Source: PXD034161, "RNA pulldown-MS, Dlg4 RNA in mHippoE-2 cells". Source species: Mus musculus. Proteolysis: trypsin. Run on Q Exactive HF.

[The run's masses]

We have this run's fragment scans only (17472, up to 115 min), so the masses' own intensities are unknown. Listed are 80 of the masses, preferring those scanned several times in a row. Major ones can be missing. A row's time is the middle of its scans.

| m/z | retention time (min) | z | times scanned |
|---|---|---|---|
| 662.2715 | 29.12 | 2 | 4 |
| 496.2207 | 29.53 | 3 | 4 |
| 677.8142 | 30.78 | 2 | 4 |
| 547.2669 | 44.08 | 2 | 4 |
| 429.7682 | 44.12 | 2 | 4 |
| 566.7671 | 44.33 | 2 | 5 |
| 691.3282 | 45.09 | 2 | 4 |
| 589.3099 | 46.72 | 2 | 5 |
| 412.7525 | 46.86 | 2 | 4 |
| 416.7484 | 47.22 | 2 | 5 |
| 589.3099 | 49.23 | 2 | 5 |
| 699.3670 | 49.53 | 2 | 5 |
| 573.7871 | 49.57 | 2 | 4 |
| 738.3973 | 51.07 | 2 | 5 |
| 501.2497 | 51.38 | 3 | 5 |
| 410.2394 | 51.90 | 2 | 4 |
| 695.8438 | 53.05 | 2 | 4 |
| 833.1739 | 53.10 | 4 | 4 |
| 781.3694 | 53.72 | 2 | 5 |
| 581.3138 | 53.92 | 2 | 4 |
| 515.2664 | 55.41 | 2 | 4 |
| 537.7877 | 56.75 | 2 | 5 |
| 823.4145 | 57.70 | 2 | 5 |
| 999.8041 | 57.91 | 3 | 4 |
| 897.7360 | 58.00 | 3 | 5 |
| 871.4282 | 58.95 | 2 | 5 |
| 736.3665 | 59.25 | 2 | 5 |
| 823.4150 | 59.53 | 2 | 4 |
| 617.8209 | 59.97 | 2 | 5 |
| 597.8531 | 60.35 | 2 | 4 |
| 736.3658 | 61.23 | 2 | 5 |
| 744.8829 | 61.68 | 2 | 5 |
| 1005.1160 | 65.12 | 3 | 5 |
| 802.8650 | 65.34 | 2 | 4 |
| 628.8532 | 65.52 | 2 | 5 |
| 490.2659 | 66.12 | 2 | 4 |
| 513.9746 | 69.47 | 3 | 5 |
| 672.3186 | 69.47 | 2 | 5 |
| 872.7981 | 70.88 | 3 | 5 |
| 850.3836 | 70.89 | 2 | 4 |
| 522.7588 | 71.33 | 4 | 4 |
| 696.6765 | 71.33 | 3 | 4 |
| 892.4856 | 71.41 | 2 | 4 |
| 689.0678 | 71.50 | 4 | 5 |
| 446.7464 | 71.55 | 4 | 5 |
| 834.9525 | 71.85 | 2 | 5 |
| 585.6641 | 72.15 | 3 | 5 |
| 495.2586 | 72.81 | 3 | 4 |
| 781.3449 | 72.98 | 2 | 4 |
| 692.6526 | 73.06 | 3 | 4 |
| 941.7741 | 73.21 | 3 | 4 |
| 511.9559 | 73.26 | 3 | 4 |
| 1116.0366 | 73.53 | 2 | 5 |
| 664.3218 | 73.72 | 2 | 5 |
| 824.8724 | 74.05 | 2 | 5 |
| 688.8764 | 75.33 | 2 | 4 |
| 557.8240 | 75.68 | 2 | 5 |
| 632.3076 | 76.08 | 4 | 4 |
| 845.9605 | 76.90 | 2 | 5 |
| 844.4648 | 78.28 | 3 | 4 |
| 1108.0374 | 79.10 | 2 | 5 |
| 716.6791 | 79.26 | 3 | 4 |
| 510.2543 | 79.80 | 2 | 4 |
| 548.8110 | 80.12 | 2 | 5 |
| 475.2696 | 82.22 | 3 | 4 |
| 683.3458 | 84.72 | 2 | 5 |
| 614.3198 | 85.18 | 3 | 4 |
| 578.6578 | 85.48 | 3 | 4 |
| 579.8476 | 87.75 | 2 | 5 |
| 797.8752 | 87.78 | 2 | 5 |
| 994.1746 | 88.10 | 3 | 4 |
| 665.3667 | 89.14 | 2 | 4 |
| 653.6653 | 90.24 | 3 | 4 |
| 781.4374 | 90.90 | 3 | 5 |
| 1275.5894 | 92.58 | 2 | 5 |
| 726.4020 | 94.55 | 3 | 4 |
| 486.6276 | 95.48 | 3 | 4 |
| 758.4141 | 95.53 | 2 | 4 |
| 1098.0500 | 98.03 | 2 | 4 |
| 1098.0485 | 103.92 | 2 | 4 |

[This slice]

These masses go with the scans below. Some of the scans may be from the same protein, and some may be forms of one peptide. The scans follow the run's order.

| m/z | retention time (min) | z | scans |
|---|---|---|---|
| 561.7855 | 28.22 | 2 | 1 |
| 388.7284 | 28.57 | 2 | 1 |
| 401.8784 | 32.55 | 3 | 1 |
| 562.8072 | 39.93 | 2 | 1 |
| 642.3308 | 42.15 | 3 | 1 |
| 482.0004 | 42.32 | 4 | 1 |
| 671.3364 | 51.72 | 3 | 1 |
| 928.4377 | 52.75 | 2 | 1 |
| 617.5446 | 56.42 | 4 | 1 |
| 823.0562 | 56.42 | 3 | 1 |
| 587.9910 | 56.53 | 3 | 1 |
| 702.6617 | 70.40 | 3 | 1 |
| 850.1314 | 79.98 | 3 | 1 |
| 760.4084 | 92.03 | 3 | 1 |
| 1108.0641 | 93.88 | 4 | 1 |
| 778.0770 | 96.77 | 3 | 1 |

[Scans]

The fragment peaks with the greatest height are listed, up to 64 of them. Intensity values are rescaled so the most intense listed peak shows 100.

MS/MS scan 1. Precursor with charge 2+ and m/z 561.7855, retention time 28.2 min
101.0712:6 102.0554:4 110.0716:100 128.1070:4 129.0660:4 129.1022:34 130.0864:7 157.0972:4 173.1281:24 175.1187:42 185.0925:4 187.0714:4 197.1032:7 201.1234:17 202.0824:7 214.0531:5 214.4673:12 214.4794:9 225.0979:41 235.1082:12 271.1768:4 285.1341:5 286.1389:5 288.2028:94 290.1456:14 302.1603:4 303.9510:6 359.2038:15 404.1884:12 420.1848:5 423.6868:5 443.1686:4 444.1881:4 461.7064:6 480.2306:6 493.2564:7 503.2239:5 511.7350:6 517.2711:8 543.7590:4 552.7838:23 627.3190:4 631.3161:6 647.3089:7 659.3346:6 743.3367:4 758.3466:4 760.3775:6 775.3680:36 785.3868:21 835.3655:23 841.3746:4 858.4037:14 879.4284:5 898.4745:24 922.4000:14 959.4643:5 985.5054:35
Identified fragments:
110.0716 → imm. H
173.1281 → internal-SL-CO
175.1187 → y1
197.1032 → a2
201.1234 → internal-SL
225.0979 → b2
271.1768 → y2-NH3
288.2028 → y2
493.2564 → y9++
552.7838 → p-H2O++
627.3190 → y5
785.3868 → y7
835.3655 → b8
898.4745 → y8
985.5054 → y9
Candidates, best first:
1. HSLTGHSDIR 99%

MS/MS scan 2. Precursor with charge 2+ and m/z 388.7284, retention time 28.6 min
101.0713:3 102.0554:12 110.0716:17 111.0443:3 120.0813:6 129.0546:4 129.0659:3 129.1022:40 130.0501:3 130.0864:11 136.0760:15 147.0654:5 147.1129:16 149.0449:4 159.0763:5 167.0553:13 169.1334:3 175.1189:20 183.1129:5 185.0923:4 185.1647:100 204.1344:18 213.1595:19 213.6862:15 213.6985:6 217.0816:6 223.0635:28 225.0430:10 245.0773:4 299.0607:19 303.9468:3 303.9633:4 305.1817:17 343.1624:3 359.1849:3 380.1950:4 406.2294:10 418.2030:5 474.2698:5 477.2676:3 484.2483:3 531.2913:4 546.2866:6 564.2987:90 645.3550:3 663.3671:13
Identified fragments:
129.1022 → y1-H2O
130.0864 → y1-NH3
147.1129 → y1
159.0763 → internal-SA
185.1647 → a2
204.1344 → y2
213.1595 → b2
305.1817 → y3
406.2294 → y4
477.2676 → y5
546.2866 → y6-H2O
564.2987 → y6
645.3550 → y7-H2O
663.3671 → y7
Candidates, best first:
1. LVSATTGK 99%

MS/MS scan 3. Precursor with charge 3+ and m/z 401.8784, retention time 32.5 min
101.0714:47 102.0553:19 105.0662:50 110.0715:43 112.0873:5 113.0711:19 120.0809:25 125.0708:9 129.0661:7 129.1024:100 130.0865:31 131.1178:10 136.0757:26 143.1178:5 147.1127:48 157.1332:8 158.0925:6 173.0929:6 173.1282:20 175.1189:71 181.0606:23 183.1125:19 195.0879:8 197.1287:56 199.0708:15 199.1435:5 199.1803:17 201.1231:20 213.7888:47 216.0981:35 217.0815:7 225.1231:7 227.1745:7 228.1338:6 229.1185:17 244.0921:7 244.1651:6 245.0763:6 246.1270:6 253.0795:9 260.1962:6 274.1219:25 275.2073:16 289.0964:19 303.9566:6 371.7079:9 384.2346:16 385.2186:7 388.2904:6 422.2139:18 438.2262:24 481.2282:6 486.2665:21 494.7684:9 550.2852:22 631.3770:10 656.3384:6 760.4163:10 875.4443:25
Identified fragments:
101.0714 → imm. Q
102.0553 → imm. E
129.1024 → y1-H2O
130.0865 → y1-NH3
147.1127 → y1
199.0708 → b2-NH3
216.0981 → b2
275.2073 → y2
371.7079 → y6-H2O++
388.2904 → y3
438.2262 → y7++
494.7684 → y8++
550.2852 → y9-NH3++
631.3770 → y5
760.4163 → y6
875.4443 → y7
Candidates, best first:
1. SQLDEENLKK 99%

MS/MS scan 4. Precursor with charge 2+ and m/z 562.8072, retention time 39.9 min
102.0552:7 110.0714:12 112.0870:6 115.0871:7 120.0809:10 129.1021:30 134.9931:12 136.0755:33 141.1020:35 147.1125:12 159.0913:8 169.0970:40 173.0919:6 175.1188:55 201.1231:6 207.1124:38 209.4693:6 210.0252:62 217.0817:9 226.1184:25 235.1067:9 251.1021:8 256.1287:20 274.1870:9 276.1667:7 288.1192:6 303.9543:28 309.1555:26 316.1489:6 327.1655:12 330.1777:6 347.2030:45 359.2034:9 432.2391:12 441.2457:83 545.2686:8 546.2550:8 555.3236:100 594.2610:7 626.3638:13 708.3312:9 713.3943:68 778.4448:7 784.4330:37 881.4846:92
Identified fragments:
112.0870 → imm. R-NH3
141.1020 → internal-PA-CO
169.0970 → internal-PA
175.1188 → y1
226.1184 → b3-H2O
256.1287 → internal-PAS
327.1655 → internal-PASA
359.2034 → y3
432.2391 → y9-H2O++
441.2457 → y9++
555.3236 → y5
626.3638 → y6
713.3943 → y7
784.4330 → y8
881.4846 → y9
Candidates, best first:
1. GSVPASAPVPSR 99%

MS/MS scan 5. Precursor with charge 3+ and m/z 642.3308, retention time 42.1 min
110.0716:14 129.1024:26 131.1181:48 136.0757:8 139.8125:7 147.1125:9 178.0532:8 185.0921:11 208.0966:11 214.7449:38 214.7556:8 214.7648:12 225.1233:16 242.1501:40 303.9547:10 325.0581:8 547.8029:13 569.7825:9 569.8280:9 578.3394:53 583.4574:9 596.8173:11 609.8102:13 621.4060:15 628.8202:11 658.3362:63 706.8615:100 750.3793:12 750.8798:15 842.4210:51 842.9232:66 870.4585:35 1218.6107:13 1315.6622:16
Identified fragments:
110.0716 → imm. H
185.0921 → internal-PS
225.1233 → b2-NH3
242.1501 → b2
609.8102 → y10++
658.3362 → y11++
706.8615 → y12++
750.3793 → y13++
750.8798 → y13++ 13C
842.4210 → y15++
842.9232 → y15++ 13C
870.4585 → y7
1218.6107 → y10
1315.6622 → y11
Candidates, best first:
1. IQPSSPPPNHPSNHLFR 90%

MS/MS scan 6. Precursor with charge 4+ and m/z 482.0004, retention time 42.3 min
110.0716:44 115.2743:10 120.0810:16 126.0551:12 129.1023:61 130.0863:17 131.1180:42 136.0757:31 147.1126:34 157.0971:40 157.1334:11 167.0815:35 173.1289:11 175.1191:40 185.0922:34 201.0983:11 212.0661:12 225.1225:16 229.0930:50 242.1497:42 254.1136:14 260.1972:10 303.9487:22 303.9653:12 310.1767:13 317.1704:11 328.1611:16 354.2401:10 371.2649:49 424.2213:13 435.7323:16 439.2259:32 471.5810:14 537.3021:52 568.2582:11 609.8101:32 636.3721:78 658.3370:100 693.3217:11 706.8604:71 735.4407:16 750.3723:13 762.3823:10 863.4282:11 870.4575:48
Same neutral mass as scan 5, at another charge and at about the same time. The peaks in common include scan 5's b2, y7, y10++, y11++, y12++ and y13++.
Identified fragments:
110.0716 → imm. H
120.0810 → imm. F
175.1191 → y1
225.1225 → b2-NH3
242.1497 → b2
435.7323 → y7++
439.2259 → y11+++
471.5810 → y12+++
609.8101 → y10++
658.3370 → y11++
706.8604 → y12++
750.3723 → y13++
870.4575 → y7
Candidates, best first:
1. IQPSSPPPNHPSNHLFR 90%

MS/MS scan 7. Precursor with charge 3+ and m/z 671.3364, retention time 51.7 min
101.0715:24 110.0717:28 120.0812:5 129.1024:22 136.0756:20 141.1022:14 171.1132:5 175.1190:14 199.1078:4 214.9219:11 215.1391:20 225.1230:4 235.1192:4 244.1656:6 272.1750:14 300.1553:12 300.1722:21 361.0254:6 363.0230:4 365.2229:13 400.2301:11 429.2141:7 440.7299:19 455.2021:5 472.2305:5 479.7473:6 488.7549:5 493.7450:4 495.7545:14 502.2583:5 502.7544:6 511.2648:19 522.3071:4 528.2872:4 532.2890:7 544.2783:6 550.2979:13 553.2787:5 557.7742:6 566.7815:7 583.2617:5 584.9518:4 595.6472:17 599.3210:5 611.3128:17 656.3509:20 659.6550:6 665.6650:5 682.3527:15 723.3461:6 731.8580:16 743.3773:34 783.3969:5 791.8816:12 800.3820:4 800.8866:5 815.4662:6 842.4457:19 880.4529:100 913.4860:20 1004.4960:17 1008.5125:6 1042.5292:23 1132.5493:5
Identified fragments:
101.0715 → imm. Q
110.0717 → imm. H
120.0812 → imm. F
136.0756 → imm. Y
171.1132 → internal-LG
175.1190 → y1
199.1078 → internal-PT
215.1391 → a2
225.1230 → b2-H2O
235.1192 → internal-HP
300.1553 → b3
440.7299 → y8++
455.2021 → internal-HPYG
493.7450 → b9-H2O++
495.7545 → y9-H2O++
502.7544 → b9++
511.2648 → internal-IHPY
522.3071 → a5
532.2890 → b5-H2O
550.2979 → b5
557.7742 → b10-H2O++
566.7815 → b10++
583.2617 → internal-PYGHQ
611.3128 → y5
665.6650 → p-NH3+++
682.3527 → y6
723.3461 → y13-NH3++
731.8580 → y13++
783.3969 → y7
800.3820 → y14++
800.8866 → y14++ 13C
880.4529 → y8
1004.4960 → b9
1008.5125 → y9
1132.5493 → b10
Candidates, best first:
1. ELGIHPYGHQPTATTFSR 99%

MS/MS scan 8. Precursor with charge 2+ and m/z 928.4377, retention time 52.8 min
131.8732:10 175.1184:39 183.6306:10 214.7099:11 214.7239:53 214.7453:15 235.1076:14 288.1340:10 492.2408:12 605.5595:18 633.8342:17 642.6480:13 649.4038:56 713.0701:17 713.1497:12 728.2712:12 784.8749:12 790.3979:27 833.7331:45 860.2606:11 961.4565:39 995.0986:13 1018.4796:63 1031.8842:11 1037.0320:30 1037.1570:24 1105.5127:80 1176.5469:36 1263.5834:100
Identified fragments:
175.1184 → y1
235.1076 → b2
288.1340 → b3-H2O
492.2408 → y4
961.4565 → y9
1018.4796 → y10
1105.5127 → y11
1176.5469 → y12
1263.5834 → y13
Candidates, best first:
1. FSASSLSASGPESGVTTDR 90%

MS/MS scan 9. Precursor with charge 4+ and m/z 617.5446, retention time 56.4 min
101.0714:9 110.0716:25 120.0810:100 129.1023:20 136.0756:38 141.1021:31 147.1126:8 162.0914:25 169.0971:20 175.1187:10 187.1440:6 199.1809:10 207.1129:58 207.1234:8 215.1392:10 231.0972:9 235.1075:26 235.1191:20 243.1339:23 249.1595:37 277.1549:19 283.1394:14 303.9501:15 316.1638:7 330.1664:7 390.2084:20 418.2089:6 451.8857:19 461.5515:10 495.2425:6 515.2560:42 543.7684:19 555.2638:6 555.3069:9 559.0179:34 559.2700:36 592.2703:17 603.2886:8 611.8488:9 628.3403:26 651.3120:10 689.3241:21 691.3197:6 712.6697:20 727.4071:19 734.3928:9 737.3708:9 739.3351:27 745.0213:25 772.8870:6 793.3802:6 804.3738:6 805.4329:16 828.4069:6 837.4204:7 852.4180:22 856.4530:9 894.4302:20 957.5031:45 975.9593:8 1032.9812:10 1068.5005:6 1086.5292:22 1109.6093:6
Identified fragments:
101.0714 → imm. Q
110.0716 → imm. H
120.0810 → imm. F
136.0756 → imm. Y
141.1021 → internal-PA-CO
169.0971 → internal-PA
175.1187 → y1
207.1129 → a2
207.1234 → internal-HP-CO
235.1075 → b2
235.1191 → internal-HP
283.1394 → internal-PAN
390.2084 → y3
495.2425 → y8++
543.7684 → y9++
559.0179 → y19++++
559.2700 → y19++++ 13C
592.2703 → y5
603.2886 → y10-H2O++
691.3197 → b12++
712.6697 → y18+++
737.3708 → y12++
739.3351 → y6
745.0213 → y19+++
772.8870 → y13++
828.4069 → y14-NH3++
852.4180 → y7
894.4302 → y15++
975.9593 → y16++
1032.9812 → y17++
1068.5005 → y18++
1086.5292 → y9
Candidates, best first:
1. FSPANYDQAHLHPHLFSDQSR 99%

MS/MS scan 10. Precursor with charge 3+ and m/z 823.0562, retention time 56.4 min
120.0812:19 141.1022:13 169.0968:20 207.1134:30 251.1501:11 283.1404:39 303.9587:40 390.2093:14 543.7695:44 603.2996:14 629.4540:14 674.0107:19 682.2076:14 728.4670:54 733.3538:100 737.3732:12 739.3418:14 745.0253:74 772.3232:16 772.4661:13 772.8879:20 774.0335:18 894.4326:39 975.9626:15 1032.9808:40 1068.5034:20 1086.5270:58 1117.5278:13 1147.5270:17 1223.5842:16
The same neutral mass as scan 9, at another charge and at about the same time. Shared peaks include that scan's y9++, y12++, y13++, y15++, y16++, y17++, y18++ and y19+++.
Identified fragments:
120.0812 → imm. F
141.1022 → internal-PA-CO
169.0968 → internal-PA
207.1134 → a2
251.1501 → internal-HL
283.1404 → internal-PAN
390.2093 → y3
543.7695 → y9++
603.2996 → y10-H2O++
737.3732 → y12++
739.3418 → y6
745.0253 → y19+++
772.8879 → y13++
774.0335 → y20+++
894.4326 → y15++
975.9626 → y16++
1032.9808 → y17++
1068.5034 → y18++
1086.5270 → y9
1223.5842 → y10
Candidates, best first:
1. FSPANYDQAHLHPHLFSDQSR 99%

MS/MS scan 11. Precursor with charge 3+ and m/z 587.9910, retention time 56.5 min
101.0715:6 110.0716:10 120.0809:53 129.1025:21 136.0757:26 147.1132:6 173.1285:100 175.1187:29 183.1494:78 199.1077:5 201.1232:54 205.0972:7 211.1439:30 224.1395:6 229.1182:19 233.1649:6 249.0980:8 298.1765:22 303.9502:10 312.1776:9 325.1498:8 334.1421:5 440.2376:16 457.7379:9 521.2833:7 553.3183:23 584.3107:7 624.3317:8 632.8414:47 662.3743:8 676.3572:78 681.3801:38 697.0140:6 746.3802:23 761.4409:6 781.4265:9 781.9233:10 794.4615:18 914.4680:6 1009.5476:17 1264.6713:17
Identified fragments:
101.0715 → imm. Q
110.0716 → imm. H
173.1285 → a2
175.1187 → y1
183.1494 → internal-IP-CO
201.1232 → b2
211.1439 → internal-IP
298.1765 → b3
312.1776 → y2
440.2376 → y3
521.2833 → y14+++
553.3183 → y4
584.3107 → y10++
624.3317 → y11-NH3++
632.8414 → y11++
676.3572 → y12++
681.3801 → y5
781.4265 → y14++
781.9233 → y14++ 13C
794.4615 → y6
1009.5476 → y8
1264.6713 → y11
Candidates, best first:
1. SIPISPSASQIQIQHR 99%

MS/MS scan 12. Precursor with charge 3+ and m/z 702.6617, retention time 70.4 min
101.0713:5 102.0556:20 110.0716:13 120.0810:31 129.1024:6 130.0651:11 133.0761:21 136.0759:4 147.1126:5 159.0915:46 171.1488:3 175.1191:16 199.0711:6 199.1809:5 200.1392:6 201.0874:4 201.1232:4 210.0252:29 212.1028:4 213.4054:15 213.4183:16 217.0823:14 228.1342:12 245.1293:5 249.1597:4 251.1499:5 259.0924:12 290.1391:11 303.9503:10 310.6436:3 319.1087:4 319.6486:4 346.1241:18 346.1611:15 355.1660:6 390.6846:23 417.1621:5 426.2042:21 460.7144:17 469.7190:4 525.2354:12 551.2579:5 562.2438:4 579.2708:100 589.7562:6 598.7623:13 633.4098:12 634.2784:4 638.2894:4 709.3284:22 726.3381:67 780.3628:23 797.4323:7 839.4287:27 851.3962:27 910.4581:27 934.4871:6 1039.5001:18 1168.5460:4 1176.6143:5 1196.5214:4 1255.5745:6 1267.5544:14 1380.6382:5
Identified fragments:
101.0713 → imm. Q
102.0556 → imm. E
110.0716 → imm. H
120.0810 → imm. F
175.1191 → y1
199.0711 → internal-SE-H2O
201.0874 → internal-EA
212.1028 → b4++
217.0823 → internal-SE
245.1293 → internal-FP
259.0924 → internal-EE
290.1391 → y4++
310.6436 → b6-H2O++
319.6486 → b6++
346.1241 → internal-SEE
346.1611 → b7-H2O++
355.1660 → b7++
390.6846 → b8++
417.1621 → internal-ASEE
426.2042 → b9++
460.7144 → b10-H2O++
469.7190 → b10++
525.2354 → b11-H2O++
551.2579 → b5
562.2438 → y4-NH3
579.2708 → y4
589.7562 → b12-H2O++
598.7623 → b12++
634.2784 → b13++
638.2894 → b6
709.3284 → b7
726.3381 → y5
780.3628 → b8
839.4287 → y6
851.3962 → b9
910.4581 → y7
1039.5001 → y8
1168.5460 → y9
1196.5214 → b12
1255.5745 → y10
1267.5544 → b13
1380.6382 → b14
Candidates, best first:
1. HVEGQSAAASEEALFPFC(+57.02)R 99%

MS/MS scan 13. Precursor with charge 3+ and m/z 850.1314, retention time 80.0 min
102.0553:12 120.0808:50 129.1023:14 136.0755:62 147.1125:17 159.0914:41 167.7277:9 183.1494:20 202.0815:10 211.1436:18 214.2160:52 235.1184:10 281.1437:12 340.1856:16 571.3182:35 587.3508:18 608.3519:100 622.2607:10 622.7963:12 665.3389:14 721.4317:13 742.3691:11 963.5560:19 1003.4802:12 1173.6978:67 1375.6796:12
Identified fragments:
102.0553 → imm. E
120.0808 → imm. F
129.1023 → y1-H2O
147.1125 → y1
183.1494 → internal-IP-CO
202.0815 → internal-SN
211.1436 → internal-IP
235.1184 → internal-PH
340.1856 → internal-PIE
587.3508 → y10++
608.3519 → y5
622.7963 → b12-H2O++
721.4317 → y6
963.5560 → y8
1173.6978 → y10
1375.6796 → b13
Candidates, best first:
1. QGSFTIDKPSSNIPIELIPHINK 60%

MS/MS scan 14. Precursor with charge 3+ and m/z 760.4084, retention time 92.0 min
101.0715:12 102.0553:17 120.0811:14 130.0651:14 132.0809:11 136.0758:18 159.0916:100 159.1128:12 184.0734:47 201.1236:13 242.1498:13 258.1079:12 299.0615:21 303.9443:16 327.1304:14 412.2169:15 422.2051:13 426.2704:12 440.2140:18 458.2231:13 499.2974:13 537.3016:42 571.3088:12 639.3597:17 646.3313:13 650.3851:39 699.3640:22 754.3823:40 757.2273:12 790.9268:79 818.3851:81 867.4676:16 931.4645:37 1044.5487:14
Identified fragments:
101.0715 → imm. Q
102.0553 → a1
201.1236 → internal-SL
242.1498 → internal-LQ
258.1079 → b2
327.1304 → b3-H2O
440.2140 → b4-H2O
458.2231 → b4
499.2974 → y5
537.3016 → internal-PPTLQ
571.3088 → b5
639.3597 → y7-CH4SO
646.3313 → y6
650.3851 → internal-PPTLQL
699.3640 → b6
754.3823 → y8-CH4SO
790.9268 → y15++
818.3851 → y8
867.4676 → y9-CH4SO
931.4645 → y9
1044.5487 → y10
Candidates, best first:
1. EQSLLQPPTLQLLN(+0.98)GM(+15.99)GPLGR 90%

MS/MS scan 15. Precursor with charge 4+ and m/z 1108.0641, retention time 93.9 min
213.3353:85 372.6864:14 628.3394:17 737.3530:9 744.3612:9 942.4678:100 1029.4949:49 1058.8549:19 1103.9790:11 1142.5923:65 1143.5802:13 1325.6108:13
Identified fragments:
372.6864 → y6++
628.3394 → y11++
744.3612 → y6
942.4678 → y8
1029.4949 → y9
1142.5923 → b10
Candidates, best first:
1. VPPLDQFPTFPPSAQQQPPHYTTSALQQALLSPTPPDYPR with an M+1 precursor 55%

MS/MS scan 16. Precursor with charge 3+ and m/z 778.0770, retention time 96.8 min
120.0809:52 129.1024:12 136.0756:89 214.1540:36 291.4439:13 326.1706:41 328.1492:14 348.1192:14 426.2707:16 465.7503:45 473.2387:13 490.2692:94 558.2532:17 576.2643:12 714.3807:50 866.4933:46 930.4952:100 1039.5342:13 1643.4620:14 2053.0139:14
Identified fragments:
120.0809 → imm. F
129.1024 → y1-H2O
136.0756 → imm. Y
214.1540 → a2
326.1706 → internal-PLD
328.1492 → internal-PTE
426.2707 → y4-CH4SO
465.7503 → y8++
473.2387 → y4-NH3
490.2692 → y4
576.2643 → internal-PLDYS
714.3807 → b6
866.4933 → y8-CH4SO
930.4952 → y8
1039.5342 → b9
Candidates, best first:
1. QLPEFVPLDYSIPTEIPVM(+15.99)K 60%

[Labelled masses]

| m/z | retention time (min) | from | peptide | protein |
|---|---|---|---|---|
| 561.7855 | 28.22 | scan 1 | HSLTGHSDIR | Sik3 |
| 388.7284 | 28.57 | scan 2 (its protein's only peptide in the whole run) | LVSATTGK | Aamp (rests on one peptide) |
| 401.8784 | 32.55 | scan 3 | SQLDEENLKK | Sik3 |
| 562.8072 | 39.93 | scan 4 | GSVPASAPVPSR | Etv3 |
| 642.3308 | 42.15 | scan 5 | IQPSSPPPNHPSNHLFR | Sik3 |
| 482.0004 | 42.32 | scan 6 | IQPSSPPPNHPSNHLFR | Sik3 |
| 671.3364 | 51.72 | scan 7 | ELGIHPYGHQPTATTFSR | Sik3 |
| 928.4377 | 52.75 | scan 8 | FSASSLSASGPESGVTTDR | Etv3 |
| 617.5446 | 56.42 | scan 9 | FSPANYDQAHLHPHLFSDQSR | Sik3 |
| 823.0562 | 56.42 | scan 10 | FSPANYDQAHLHPHLFSDQSR | Sik3 |
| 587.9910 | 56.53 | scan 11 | SIPISPSASQIQIQHR | Sik3 |
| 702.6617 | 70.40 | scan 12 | HVEGQSAAASEEALFPFC(+57.02)R | Cep170 |
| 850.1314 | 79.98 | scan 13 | QGSFTIDKPSSNIPIELIPHINK (uncertain) | Cep170, if the peptide is right |
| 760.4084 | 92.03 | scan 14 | EQSLLQPPTLQLLN(+0.98)GM(+15.99)GPLGR | Sik3 |
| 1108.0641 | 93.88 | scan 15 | VPPLDQFPTFPPSAQQQPPHYTTSALQQALLSPTPPDYPR with an M+1 precursor (uncertain) | Sik3, if the peptide is right |
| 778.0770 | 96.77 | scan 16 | QLPEFVPLDYSIPTEIPVM(+15.99)K (uncertain) | Mrps30, if the peptide is right |

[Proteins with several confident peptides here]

- Scans 1, 3, 5, 6, 7, 9, 10, 11 and 14: 7 peptides of Serine/threonine-protein kinase SIK3 (Sik3, Q6P4S6). These scans cover residues 100-109, 528-548, 775-791, 880-895, 928-948, 1025-1034 and 1196-1213 of its 1369 residues. Scan 15 may belong here too.
- Scans 4 and 8: 2 peptides of ETS translocation variant 3 (Etv3, Q8R4Z4). These scans cover residues 169-187 and 368-379 of its 513 residues.